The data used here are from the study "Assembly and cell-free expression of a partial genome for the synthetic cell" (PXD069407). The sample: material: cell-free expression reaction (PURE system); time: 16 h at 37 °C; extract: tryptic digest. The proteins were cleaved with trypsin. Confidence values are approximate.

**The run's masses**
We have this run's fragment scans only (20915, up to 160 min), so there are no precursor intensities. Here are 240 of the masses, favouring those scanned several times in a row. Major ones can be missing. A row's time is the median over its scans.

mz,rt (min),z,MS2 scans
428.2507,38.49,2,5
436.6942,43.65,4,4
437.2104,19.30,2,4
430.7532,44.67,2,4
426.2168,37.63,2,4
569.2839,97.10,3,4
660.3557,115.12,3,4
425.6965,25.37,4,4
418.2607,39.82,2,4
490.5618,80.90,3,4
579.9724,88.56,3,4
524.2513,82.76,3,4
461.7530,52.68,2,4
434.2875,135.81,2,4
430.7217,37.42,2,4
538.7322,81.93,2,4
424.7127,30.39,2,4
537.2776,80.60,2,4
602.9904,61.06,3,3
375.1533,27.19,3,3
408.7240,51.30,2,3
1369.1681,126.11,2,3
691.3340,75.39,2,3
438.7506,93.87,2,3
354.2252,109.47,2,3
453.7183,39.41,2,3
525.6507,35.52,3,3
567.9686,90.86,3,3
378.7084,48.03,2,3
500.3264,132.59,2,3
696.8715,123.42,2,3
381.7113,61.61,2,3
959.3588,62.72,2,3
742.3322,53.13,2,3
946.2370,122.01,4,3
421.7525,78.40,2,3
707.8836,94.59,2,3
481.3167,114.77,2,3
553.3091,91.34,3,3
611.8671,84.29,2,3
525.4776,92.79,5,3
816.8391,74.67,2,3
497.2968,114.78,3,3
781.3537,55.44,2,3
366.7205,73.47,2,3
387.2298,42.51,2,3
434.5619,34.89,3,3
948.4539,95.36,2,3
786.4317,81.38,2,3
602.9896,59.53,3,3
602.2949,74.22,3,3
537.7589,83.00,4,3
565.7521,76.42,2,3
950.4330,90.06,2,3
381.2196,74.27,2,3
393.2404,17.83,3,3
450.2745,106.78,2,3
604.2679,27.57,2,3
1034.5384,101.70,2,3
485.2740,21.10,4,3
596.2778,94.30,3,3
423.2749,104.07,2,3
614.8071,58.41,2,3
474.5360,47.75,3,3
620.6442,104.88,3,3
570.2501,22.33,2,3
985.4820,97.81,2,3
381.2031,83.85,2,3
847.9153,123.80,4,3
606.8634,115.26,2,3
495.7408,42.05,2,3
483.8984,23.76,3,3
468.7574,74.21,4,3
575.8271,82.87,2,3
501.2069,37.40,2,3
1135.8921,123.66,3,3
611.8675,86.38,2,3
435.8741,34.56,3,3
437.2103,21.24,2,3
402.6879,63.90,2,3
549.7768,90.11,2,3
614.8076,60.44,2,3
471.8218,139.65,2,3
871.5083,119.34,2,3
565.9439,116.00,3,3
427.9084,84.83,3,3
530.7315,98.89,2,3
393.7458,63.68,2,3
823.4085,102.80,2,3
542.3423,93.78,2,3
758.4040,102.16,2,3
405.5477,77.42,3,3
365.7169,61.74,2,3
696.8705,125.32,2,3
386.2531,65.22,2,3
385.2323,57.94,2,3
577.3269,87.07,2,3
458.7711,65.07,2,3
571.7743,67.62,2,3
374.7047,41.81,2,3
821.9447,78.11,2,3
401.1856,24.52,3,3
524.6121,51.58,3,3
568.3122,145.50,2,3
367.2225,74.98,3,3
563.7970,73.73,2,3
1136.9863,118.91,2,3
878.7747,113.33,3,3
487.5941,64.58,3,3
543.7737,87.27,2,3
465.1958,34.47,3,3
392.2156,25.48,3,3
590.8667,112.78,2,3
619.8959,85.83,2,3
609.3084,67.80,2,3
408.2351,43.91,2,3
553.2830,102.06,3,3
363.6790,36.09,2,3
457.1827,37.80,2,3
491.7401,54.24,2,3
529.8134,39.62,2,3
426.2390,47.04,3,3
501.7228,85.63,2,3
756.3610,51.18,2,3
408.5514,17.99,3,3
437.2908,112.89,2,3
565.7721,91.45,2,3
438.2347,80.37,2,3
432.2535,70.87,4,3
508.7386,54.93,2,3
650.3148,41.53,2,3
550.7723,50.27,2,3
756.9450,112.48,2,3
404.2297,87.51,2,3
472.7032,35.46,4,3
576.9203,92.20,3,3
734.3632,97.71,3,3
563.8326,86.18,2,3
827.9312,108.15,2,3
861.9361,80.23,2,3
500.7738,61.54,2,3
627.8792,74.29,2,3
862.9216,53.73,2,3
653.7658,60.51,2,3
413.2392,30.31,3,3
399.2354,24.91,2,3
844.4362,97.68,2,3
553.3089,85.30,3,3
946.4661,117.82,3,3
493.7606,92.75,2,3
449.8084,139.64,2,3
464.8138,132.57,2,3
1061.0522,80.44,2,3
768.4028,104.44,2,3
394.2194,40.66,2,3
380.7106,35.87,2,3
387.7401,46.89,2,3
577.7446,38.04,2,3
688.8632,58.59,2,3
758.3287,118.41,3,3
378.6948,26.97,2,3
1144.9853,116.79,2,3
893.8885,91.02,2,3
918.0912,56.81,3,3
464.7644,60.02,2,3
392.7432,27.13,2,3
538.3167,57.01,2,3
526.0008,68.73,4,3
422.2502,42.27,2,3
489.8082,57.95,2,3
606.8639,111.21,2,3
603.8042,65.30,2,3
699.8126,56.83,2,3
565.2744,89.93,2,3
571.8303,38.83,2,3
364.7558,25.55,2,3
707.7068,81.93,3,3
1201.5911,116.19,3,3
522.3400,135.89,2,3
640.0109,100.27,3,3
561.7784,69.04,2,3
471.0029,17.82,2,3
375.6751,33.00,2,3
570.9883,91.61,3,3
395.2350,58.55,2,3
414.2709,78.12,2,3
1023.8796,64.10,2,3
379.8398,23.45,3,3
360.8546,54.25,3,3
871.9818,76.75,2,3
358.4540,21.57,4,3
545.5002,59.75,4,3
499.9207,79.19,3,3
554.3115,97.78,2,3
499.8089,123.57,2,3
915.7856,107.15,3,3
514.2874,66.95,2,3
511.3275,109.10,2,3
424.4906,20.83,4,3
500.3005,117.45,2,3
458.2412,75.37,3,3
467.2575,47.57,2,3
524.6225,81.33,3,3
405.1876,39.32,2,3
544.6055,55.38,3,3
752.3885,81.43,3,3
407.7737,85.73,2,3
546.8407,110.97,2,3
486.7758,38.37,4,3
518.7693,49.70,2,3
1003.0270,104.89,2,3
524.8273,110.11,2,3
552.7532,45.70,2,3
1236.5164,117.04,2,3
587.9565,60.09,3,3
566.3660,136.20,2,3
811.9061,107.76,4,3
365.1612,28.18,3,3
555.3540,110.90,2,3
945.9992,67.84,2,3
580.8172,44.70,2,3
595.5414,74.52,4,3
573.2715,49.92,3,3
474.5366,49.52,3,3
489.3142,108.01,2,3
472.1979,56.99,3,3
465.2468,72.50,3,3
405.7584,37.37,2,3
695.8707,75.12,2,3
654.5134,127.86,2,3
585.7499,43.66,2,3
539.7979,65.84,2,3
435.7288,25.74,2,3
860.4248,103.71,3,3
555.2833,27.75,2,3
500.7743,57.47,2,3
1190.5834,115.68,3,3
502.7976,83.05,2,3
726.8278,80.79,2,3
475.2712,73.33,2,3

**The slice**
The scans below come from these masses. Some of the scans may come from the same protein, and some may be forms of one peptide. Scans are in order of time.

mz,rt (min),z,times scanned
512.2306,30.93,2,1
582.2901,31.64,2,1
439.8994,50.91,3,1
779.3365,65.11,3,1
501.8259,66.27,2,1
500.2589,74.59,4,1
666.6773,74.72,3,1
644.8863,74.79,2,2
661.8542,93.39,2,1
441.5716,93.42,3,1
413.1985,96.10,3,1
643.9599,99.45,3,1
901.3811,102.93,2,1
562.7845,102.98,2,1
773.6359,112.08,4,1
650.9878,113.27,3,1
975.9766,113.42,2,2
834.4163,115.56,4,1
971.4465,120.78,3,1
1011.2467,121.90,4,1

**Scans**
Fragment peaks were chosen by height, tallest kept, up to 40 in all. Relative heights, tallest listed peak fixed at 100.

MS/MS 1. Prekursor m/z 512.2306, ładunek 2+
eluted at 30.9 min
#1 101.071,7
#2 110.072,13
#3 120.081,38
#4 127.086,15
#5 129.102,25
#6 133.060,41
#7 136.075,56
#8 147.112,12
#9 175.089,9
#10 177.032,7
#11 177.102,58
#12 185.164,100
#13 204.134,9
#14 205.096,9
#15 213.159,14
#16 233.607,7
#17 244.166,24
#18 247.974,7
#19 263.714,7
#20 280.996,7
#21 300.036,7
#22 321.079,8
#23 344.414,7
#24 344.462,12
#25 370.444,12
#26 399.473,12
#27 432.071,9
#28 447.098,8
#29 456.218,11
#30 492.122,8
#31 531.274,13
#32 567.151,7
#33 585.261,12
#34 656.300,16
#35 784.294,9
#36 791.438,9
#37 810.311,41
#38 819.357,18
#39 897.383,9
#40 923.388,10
Interpreted peaks: 110.07 [H immonium], 120.08 [F immonium], 129.10 [y1-H2O], 136.08 [Y immonium], 147.11 [y1], 177.10 [a2], 204.13 [y2], 205.10 [b2], 456.22 [y4], 585.26 [y5], 656.30 [y6], 819.36 [y7]
Possible identities:
  GFYAEHDGK (high)

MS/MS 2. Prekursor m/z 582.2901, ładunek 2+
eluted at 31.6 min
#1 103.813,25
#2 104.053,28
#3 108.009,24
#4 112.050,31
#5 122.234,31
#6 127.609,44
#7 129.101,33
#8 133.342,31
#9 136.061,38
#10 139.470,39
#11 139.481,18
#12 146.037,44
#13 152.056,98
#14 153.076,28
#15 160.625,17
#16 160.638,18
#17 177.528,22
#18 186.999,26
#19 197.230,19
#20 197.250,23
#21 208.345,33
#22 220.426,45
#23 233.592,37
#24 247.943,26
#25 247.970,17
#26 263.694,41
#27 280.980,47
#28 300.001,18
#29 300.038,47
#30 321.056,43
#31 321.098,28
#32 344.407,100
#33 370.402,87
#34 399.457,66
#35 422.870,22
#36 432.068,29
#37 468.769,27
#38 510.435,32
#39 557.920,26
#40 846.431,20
Interpreted peaks: 104.05 [M immonium], 129.10 [y1-H2O], 846.43 [y8]
Possible identities:
  VSMINGDDGKK (low)

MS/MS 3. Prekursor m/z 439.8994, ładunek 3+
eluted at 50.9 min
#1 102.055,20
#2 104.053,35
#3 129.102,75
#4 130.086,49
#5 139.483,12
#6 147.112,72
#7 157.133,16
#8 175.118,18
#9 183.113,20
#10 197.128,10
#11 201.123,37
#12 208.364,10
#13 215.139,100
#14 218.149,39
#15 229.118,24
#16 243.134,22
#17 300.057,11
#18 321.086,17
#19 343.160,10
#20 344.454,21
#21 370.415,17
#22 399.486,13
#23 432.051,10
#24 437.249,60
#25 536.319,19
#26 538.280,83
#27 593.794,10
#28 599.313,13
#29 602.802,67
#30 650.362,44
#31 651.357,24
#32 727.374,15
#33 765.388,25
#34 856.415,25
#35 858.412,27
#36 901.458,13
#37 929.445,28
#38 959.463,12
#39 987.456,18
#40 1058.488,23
Interpreted peaks: 102.06 [E immonium], 104.05 [M immonium], 129.10 [y1-H2O], 130.09 [y1-NH3], 147.11 [y1], 201.12 [y2-NH3], 215.14 [a2], 218.15 [y2], 243.13 [b2], 538.28 [y9^2], 593.79 [y10-H2O^2], 602.80 [y10^2]
Possible identities:
  LEALREEQMAK (fairly high)
Probably mixed in: LDNVVYR/2 at m/z 439.74, with 175.12 [y1], 229.12 [b2], 343.16 [b3], 437.25 [y3], 536.32 [y4], 650.36 [y5], 765.39 [y6]

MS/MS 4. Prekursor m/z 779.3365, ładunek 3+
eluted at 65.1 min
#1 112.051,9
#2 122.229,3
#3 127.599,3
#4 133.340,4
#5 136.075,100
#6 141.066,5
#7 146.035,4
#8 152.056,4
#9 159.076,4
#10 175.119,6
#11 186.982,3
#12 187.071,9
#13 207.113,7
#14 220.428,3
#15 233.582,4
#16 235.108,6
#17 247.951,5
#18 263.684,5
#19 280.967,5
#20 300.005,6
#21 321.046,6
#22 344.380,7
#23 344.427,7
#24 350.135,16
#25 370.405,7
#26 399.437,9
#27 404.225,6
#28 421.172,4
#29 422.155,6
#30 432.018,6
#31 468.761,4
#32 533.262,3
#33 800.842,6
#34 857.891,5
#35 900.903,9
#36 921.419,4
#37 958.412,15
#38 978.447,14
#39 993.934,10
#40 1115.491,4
Interpreted peaks: 136.08 [Y immonium], 159.08 [a2], 175.12 [y1], 187.07 [b2], 207.11 [internal-YA-CO], 235.11 [internal-YA], 350.14 [b3], 404.23 [y4], 421.17 [b4], 533.26 [y5], 800.84 [y16^2], 900.90 [y18^2], 921.42 [y9], 958.41 [y19^2], 978.45 [y10], 993.93 [y20^2], 1115.49 [y11]
Possible identities:
  ADYADSLTEN(-nh3)GTHGSDSVESAAR (medium)

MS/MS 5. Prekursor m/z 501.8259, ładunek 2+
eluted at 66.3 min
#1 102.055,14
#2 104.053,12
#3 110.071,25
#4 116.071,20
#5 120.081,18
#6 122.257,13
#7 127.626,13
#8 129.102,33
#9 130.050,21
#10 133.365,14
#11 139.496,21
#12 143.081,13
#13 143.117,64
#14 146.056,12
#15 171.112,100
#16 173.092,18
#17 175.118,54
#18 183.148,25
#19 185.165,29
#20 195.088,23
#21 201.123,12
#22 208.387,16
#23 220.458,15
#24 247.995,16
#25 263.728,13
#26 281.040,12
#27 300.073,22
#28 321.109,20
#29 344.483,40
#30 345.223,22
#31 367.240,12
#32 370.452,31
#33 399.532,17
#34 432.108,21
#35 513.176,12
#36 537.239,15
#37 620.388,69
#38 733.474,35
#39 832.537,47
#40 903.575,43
Interpreted peaks: -
Possible identities: no confident match

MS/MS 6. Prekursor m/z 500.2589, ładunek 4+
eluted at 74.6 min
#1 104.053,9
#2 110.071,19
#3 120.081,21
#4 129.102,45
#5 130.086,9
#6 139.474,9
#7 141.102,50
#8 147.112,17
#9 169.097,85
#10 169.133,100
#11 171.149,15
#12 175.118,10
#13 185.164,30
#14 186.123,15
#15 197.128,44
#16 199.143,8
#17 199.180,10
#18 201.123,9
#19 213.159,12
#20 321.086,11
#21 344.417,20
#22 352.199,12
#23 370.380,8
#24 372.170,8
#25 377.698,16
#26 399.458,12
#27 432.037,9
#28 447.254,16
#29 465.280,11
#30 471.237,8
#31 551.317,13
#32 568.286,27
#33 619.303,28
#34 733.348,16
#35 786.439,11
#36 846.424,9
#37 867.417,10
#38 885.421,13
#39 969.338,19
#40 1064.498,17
Interpreted peaks: 104.05 [M immonium], 110.07 [H immonium], 129.10 [y1-H2O], 130.09 [y1-NH3], 141.10 [a2], 147.11 [y1], 169.10 [b2], 447.25 [y4], 568.29 [internal-PVYAH], 619.30 [y6], 733.35 [y7], 846.42 [y8], 1064.50 [y10]
Possible identities:
  APVPVYAHVSMINGDDGKK (fairly high)

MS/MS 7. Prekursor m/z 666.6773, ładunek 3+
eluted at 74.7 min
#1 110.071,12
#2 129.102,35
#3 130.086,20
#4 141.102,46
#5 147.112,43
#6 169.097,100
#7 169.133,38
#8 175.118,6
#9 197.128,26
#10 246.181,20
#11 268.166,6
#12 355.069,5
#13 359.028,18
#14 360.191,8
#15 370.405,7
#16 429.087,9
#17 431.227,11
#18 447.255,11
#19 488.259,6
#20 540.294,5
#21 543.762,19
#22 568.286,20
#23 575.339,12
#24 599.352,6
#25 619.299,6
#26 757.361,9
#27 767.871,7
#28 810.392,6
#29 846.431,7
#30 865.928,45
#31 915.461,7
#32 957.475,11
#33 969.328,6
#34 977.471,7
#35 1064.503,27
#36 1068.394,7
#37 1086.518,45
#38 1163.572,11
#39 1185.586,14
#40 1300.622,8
Same neutral mass as scan 6, in a different charge state and at about the same time. Recurring here: scan 6's b2, y1, y4, y6, y8 and y10.
Interpreted peaks: 110.07 [H immonium], 129.10 [y1-H2O], 130.09 [y1-NH3], 141.10 [a2], 147.11 [y1], 169.10 [b2], 169.13 [internal-PV-CO], 197.13 [internal-PV], 268.17 [b3], 360.19 [internal-PVY], 431.23 [internal-PVYA], 447.26 [y4], 568.29 [internal-PVYAH], 619.30 [y6], 767.87 [y14^2], 846.43 [y8], 865.93 [y16^2], 915.46 [y17^2], 977.47 [y9], 1064.50 [y10], 1163.57 [y11], 1300.62 [y12]
Possible identities:
  APVPVYAHVSMINGDDGKK (high)

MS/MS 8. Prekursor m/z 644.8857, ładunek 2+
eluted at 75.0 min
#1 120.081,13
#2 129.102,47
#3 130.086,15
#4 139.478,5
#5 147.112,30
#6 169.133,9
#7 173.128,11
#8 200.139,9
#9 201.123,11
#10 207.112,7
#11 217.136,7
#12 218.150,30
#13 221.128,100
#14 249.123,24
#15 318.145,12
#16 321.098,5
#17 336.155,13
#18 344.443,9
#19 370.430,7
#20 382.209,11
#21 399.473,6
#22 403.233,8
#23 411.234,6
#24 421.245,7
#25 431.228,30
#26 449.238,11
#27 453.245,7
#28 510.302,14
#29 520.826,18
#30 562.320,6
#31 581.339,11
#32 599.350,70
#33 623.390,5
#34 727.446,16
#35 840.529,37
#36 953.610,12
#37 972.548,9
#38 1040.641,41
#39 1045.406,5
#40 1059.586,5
Interpreted peaks: 120.08 [F immonium], 129.10 [y1-H2O], 130.09 [y1-NH3], 147.11 [y1], 200.14 [y2-H2O], 201.12 [y2-NH3], 218.15 [y2], 221.13 [a2], 249.12 [b2], 318.15 [b3-H2O], 336.16 [b3], 382.21 [internal-PNAV], 411.23 [internal-KPNA], 421.25 [a4], 431.23 [b4-H2O], 449.24 [b4], 453.25 [internal-PNAVA], 520.83 [y10^2], 562.32 [b5], 599.35 [y6], 727.45 [y7], 840.53 [y8], 953.61 [y9], 972.55 [b9], 1040.64 [y10]
Possible identities:
  TFSIIKPNAVAK (high)

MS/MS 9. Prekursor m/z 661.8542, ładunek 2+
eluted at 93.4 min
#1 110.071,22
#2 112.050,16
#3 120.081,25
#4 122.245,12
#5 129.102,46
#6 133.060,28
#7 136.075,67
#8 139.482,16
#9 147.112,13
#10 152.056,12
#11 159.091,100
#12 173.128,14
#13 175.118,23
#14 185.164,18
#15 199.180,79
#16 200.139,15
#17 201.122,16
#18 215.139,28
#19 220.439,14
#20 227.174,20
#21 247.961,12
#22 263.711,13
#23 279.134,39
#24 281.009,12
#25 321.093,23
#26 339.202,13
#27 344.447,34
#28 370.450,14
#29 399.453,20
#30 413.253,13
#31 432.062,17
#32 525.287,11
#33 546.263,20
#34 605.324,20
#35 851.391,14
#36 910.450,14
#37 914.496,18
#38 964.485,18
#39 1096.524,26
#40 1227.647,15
Interpreted peaks: 110.07 [H immonium], 133.06 [y1], 136.08 [Y immonium], 159.09 [W immonium], 199.18 [a2], 227.17 [b2], 413.25 [b3], 546.26 [y4], 910.45 [y7], 914.50 [b7], 1096.52 [y8]
Possible identities:
  LLWLNHHYIN (high)

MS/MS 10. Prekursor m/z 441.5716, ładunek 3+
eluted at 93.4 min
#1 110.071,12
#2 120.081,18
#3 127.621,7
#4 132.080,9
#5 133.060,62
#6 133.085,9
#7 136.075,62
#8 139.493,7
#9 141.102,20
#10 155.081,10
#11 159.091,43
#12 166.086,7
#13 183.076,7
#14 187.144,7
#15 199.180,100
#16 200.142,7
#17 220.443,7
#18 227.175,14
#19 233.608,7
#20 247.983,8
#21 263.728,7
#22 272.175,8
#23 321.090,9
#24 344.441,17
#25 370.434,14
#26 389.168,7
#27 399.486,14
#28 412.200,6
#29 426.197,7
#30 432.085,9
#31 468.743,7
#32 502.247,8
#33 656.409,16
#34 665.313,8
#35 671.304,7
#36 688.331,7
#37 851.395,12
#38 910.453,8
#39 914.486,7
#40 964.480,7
The same neutral mass as scan 9, at another charge and at about the same time. Shared peaks include scan 9's b2, b7, y1 and y7.
Interpreted peaks: 110.07 [H immonium], 133.06 [y1], 136.08 [Y immonium], 159.09 [W immonium], 199.18 [a2], 227.18 [b2], 389.17 [internal-NHH], 910.45 [y7], 914.49 [b7]
Possible identities:
  LLWLNHHYIN (low)

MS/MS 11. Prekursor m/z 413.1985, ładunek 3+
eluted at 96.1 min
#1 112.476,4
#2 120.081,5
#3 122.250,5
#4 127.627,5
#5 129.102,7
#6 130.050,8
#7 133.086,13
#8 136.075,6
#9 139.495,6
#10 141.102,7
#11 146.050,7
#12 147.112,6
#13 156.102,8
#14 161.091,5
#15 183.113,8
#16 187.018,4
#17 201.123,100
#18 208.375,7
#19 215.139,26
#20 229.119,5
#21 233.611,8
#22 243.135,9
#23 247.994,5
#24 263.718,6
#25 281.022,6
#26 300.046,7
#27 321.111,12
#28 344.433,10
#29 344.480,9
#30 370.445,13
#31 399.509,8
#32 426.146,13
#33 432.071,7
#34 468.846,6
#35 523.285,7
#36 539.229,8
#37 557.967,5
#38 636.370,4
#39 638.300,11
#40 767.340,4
Interpreted peaks: 129.10 [y1-H2O], 147.11 [y1], 201.12 [a2], 229.12 [b2], 767.34 [y4]
Possible identities:
  DILEVIC(gsh)K (very low)

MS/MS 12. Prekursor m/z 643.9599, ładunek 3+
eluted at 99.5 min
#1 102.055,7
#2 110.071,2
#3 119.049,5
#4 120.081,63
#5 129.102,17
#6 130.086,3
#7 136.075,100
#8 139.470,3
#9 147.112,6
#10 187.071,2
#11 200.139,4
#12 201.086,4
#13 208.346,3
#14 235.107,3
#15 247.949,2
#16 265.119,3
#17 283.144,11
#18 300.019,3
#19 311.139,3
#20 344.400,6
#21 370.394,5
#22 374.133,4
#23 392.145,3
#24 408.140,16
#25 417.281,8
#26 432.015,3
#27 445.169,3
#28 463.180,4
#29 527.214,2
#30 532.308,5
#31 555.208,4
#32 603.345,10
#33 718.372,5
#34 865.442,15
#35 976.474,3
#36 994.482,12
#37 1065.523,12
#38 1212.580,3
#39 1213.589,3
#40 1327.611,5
Interpreted peaks: 102.06 [E immonium], 120.08 [F immonium], 129.10 [y1-H2O], 130.09 [y1-NH3], 136.08 [Y immonium], 147.11 [y1], 187.07 [internal-DA], 200.14 [internal-AK], 201.09 [internal-AE], 283.14 [a2], 311.14 [b2], 374.13 [internal-EDF-H2O], 392.15 [internal-EDF], 408.14 [internal-YED], 417.28 [y4], 463.18 [internal-EDFA], 532.31 [y5], 555.21 [internal-FYED], 603.35 [y6], 718.37 [y7], 865.44 [y8], 976.47 [y9-H2O], 994.48 [y9], 1065.52 [y10], 1212.58 [y11], 1213.59 [y11 13C], 1327.61 [y12]
Possible identities:
  YFYEDFAEFDADAAKK (fairly high)

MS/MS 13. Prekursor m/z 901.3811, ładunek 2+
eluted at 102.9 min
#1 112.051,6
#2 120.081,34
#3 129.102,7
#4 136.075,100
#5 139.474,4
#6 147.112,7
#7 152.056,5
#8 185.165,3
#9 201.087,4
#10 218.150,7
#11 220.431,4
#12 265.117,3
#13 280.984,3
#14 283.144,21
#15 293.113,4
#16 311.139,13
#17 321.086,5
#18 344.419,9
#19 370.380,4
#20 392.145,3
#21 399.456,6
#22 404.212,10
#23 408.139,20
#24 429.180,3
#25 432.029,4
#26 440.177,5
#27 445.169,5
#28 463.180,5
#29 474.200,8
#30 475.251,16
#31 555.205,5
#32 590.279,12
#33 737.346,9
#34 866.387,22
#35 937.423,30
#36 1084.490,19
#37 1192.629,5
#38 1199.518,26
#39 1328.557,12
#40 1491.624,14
Against scan 12, the neutral mass is about 128.11 Da lighter. Recurring here: scan 12's b2 and y1. Moved by the same mass: that scan's y8 to 737.35 (y7 here), y9 to 866.39 (y8 here), y10 to 937.42 (y9 here), y11 to 1084.49 (y10 here), y12 to 1199.52 (y11 here).
Interpreted peaks: 120.08 [F immonium], 129.10 [y1-H2O], 136.08 [Y immonium], 147.11 [y1], 201.09 [internal-AE], 218.15 [y2], 265.12 [internal-YE-CO], 283.14 [a2], 293.11 [internal-YE], 311.14 [b2], 392.15 [internal-EDF], 404.21 [y4], 408.14 [internal-YED], 440.18 [internal-FYE], 463.18 [internal-EDFA], 474.20 [b3], 475.25 [y5], 555.21 [internal-FYED], 590.28 [y6], 737.35 [y7], 866.39 [y8], 937.42 [y9], 1084.49 [y10], 1199.52 [y11], 1328.56 [y12], 1491.62 [y13]
Possible identities:
  YFYEDFAEFDADAAK (high)

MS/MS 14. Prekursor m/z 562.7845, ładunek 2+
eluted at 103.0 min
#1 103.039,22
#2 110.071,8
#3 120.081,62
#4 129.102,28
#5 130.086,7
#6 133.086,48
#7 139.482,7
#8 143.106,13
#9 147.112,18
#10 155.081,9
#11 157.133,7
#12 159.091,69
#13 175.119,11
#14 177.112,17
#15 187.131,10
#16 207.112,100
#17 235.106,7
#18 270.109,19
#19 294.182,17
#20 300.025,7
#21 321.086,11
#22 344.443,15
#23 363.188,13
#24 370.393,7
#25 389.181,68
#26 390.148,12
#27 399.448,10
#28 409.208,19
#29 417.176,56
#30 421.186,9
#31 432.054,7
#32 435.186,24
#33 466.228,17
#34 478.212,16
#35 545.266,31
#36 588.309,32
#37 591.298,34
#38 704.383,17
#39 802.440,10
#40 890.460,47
Interpreted peaks: 120.08 [F immonium], 129.10 [y1-H2O], 130.09 [y1-NH3], 147.11 [y1], 159.09 [W immonium], 207.11 [a2], 235.11 [b2], 363.19 [y3], 421.19 [b3], 478.21 [y4], 591.30 [y5], 704.38 [y6], 890.46 [y7]
Possible identities:
  SFWLLDSEK (high)

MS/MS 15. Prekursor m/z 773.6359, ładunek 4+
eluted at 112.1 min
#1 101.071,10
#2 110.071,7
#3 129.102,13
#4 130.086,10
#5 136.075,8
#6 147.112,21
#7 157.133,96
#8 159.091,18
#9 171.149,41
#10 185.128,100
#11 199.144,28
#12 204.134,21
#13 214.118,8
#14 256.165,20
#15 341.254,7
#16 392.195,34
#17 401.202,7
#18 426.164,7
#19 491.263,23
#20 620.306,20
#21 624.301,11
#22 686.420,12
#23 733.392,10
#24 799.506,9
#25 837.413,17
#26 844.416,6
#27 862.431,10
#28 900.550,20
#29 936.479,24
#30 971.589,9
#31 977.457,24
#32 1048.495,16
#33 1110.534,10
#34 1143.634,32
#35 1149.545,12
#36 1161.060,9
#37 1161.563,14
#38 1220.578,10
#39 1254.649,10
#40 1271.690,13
Interpreted peaks: 101.07 [Q immonium], 110.07 [H immonium], 129.10 [y1-H2O], 130.09 [y1-NH3], 147.11 [y1], 157.13 [a2], 159.09 [W immonium], 185.13 [b2], 204.13 [y2], 214.12 [internal-NV], 256.17 [b3], 392.20 [y4], 401.20 [internal-AITD], 491.26 [y5], 620.31 [y6], 733.39 [y7], 844.42 [y8-H2O], 862.43 [y8], 936.48 [b17^2], 977.46 [y9], 1048.50 [y10], 1110.53 [y21^2], 1149.55 [y11], 1161.06 [y22^2], 1161.56 [y22^2 13C], 1220.58 [y12]
Possible identities:
  LAAITDWTAENVHHAIQATADELEVGMGK (high)
Probably mixed in: VVYDFVNVIQGDATLNQALIK/3 at m/z 774.09, with 199.14 [b2], 624.30 [b5], 686.42 [y6], 799.51 [y7], 837.41 [b7], 900.55 [y8], 971.59 [y9], 1143.63 [y11], 1271.69 [y12]

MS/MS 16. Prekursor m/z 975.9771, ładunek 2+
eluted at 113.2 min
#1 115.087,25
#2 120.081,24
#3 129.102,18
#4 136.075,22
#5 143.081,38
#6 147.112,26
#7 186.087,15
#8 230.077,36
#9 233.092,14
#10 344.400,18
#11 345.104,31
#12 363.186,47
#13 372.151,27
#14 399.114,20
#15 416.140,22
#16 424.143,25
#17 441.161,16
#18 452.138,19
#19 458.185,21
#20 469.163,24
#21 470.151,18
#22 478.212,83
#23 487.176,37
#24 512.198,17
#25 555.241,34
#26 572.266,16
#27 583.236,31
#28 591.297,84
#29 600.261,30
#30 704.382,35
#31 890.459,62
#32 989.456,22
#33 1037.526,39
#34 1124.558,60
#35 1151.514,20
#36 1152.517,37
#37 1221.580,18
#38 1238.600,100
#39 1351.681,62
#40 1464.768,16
Against scan 14, the neutral mass is about 826.39 Da heavier. The peaks in common include that scan's y1, y3, y4, y5, y6 and y7.
Interpreted peaks: 115.09 [a2], 120.08 [F immonium], 129.10 [y1-H2O], 143.08 [b2], 147.11 [y1], 186.09 [internal-AN], 230.08 [internal-ND], 345.10 [internal-NDD], 363.19 [y3], 372.15 [b4], 416.14 [internal-ANDD], 458.19 [internal-NDDL], 469.16 [b5-H2O], 470.15 [b5-NH3], 478.21 [y4], 487.18 [b5], 572.27 [a6], 583.24 [b6-NH3], 591.30 [y5], 600.26 [b6], 704.38 [y6], 890.46 [y7], 1037.53 [y8], 1124.56 [y9], 1221.58 [y10-NH3], 1238.60 [y10], 1351.68 [y11], 1464.77 [y12]
Possible identities:
  AANDDLLNSFWLLDSEK (high)

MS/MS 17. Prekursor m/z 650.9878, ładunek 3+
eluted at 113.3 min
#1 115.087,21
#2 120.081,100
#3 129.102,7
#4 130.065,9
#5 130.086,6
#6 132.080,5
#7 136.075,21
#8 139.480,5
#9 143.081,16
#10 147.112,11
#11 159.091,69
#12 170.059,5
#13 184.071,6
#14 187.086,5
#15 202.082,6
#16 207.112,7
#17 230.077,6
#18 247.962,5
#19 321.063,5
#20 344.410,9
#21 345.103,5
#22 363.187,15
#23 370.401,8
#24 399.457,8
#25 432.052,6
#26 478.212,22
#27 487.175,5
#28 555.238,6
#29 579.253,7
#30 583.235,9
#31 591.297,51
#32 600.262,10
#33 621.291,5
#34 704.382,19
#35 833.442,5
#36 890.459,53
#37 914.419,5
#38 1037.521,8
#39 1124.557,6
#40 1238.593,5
The same neutral mass as scan 16, in a different charge state and at about the same time. Shared peaks include scan 16's y3, y4, y5, y6, y7, y8, y9 and y10.
Interpreted peaks: 115.09 [a2], 120.08 [F immonium], 129.10 [y1-H2O], 130.09 [y1-NH3], 143.08 [b2], 147.11 [y1], 159.09 [W immonium], 184.07 [internal-NS-H2O], 202.08 [internal-NS], 230.08 [internal-ND], 345.10 [internal-NDD], 363.19 [y3], 478.21 [y4], 487.18 [b5], 583.24 [b6-NH3], 591.30 [y5], 600.26 [b6], 704.38 [y6], 890.46 [y7], 914.42 [b9], 1037.52 [y8], 1124.56 [y9], 1238.59 [y10]
Possible identities:
  AANDDLLNSFWLLDSEK (high)

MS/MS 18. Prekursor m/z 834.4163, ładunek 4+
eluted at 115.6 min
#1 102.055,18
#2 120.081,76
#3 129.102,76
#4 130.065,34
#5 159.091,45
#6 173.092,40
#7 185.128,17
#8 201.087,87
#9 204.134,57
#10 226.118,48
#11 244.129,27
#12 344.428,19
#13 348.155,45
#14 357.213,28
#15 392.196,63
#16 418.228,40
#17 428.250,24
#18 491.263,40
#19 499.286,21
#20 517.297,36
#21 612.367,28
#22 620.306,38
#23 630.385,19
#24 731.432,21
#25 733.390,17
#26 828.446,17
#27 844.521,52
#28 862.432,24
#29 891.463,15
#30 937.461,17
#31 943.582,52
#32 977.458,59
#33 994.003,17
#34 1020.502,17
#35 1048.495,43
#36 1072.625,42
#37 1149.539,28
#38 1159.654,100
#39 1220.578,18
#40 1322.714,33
Against scan 15, this peptide measures about 243.12 Da heavier. Shared peaks include that scan's y5, y6, y7, y8, y9, y10, y11 and y12. Shifted by that mass: that scan's b2 to 428.25 (b4 here), b3 to 499.29 (b5 here).
Interpreted peaks: 102.06 [E immonium], 129.10 [y1-H2O], 159.09 [W immonium], 173.09 [internal-TA], 185.13 [internal-LA], 201.09 [internal-AE], 204.13 [y2], 226.12 [b2-H2O], 244.13 [b2], 357.21 [b3], 392.20 [y4], 428.25 [b4], 491.26 [y5], 499.29 [b5], 612.37 [b6], 620.31 [y6], 733.39 [y7], 828.45 [b8], 862.43 [y8], 937.46 [b17^2], 977.46 [y9], 994.00 [b18^2], 1048.50 [y10], 1149.54 [y11], 1220.58 [y12]
Possible identities:
  DKLAAITDWTAENVHHAIQATADELEVGMGK (high)

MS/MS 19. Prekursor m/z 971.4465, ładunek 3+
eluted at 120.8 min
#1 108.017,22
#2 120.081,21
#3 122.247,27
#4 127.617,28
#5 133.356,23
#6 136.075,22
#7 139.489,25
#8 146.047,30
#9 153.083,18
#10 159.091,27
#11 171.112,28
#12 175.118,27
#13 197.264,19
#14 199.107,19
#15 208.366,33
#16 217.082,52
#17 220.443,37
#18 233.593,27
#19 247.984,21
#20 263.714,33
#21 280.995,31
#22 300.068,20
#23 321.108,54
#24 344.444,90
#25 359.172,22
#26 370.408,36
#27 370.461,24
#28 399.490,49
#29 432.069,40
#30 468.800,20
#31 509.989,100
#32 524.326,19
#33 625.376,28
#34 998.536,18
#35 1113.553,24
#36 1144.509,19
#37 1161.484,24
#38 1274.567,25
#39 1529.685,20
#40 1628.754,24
Interpreted peaks: 120.08 [F immonium], 136.08 [Y immonium], 159.09 [W immonium], 175.12 [y1], 217.08 [b2], 524.33 [y4], 625.38 [y5], 998.54 [y8], 1113.55 [y9], 1529.69 [y12], 1628.75 [y13]
Possible identities:
  TDGSPTYNFCVVVDDWDMEITHVIR (fairly high)

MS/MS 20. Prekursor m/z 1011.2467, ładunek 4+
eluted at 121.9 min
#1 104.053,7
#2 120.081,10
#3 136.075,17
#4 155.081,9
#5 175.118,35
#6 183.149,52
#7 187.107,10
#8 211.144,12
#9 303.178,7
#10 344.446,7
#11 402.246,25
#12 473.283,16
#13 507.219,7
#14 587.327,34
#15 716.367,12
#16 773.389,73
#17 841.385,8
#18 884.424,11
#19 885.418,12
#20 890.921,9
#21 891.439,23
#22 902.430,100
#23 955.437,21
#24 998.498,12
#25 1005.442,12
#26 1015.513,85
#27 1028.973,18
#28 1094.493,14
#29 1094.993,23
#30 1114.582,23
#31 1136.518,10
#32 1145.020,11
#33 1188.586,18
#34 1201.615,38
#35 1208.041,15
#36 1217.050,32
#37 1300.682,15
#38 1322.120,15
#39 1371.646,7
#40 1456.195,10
Interpreted peaks: 104.05 [M immonium], 120.08 [F immonium], 136.08 [Y immonium], 155.08 [internal-GP], 175.12 [y1], 183.15 [internal-PI-CO], 187.11 [internal-VS], 211.14 [internal-PI], 303.18 [y2], 402.25 [y3], 473.28 [y4], 507.22 [internal-PFFD], 587.33 [y5], 716.37 [y6], 773.39 [y7], 841.39 [b15^2], 884.42 [y8-H2O], 890.92 [b16^2], 902.43 [y8], 955.44 [b17^2], 998.50 [y9-NH3], 1005.44 [b9], 1015.51 [y9], 1028.97 [b18^2], 1094.49 [b19^2], 1094.99 [b19^2 13C], 1114.58 [y10], 1145.02 [b20^2], 1201.62 [y11], 1208.04 [b22-H2O^2], 1217.05 [b22^2], 1300.68 [y12], 1322.12 [b24^2], 1371.65 [b25^2], 1456.20 [b27-NH3^2]
Possible identities:
  GFYAEHDGKPFFDGLVEFMTSGPIVVSVLEGENAVQR (high)

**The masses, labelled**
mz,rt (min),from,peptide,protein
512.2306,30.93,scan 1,GFYAEHDGK,ndk
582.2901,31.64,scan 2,VSMINGDDGKK (uncertain),"gltX, if the peptide is right"
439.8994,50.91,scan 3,LEALREEQMAK,gltX
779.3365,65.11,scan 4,ADYADSLTEN(-nh3)GTHGSDSVESAAR (uncertain),"ndk, if the peptide is right"
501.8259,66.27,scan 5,unknown,-
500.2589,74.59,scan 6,APVPVYAHVSMINGDDGKK,gltX
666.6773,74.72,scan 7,APVPVYAHVSMINGDDGKK,gltX
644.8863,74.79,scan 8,TFSIIKPNAVAK,ndk
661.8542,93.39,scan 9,LLWLNHHYIN,gltX
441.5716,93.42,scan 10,LLWLNHHYIN (uncertain),"gltX, if the peptide is right"
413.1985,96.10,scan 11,DILEVIC(gsh)K (only a guess),"minE, if the peptide is right"
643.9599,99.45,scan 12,YFYEDFAEFDADAAKK,gltX
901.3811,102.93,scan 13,YFYEDFAEFDADAAK,gltX
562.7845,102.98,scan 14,SFWLLDSEK,grcA
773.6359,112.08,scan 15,LAAITDWTAENVHHAIQATADELEVGMGK,gltX
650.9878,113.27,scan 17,AANDDLLNSFWLLDSEK,grcA
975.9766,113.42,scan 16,AANDDLLNSFWLLDSEK,grcA
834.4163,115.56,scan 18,DKLAAITDWTAENVHHAIQATADELEVGMGK,gltX
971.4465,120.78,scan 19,TDGSPTYNFCVVVDDWDMEITHVIR,gltX
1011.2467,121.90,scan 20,GFYAEHDGKPFFDGLVEFMTSGPIVVSVLEGENAVQR,ndk

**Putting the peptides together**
- Scans 1, 8 and 20: 3 peptides of Nucleoside diphosphate kinase (ndk, P0A764, Escherichia coli). These scans cover residues 6-17 and 49-85 of its 143 residues. Scan 4 may belong here too.
- Scans 3, 6, 7, 9, 12, 13, 15, 18 and 19: 8 peptides of Glutamate--tRNA ligase (gltX, P04805, Escherichia coli). These scans cover residues 105-115, 175-199, 219-237, 303-312, 363-378 and 393-423 of its 471 residues. Scans 2 and 10 may belong here too.
- Scans 14, 16 and 17: 2 peptides of Autonomous glycyl radical cofactor (grcA, P68067, Escherichia coli). These scans cover residues 10-26 of its 127 residues.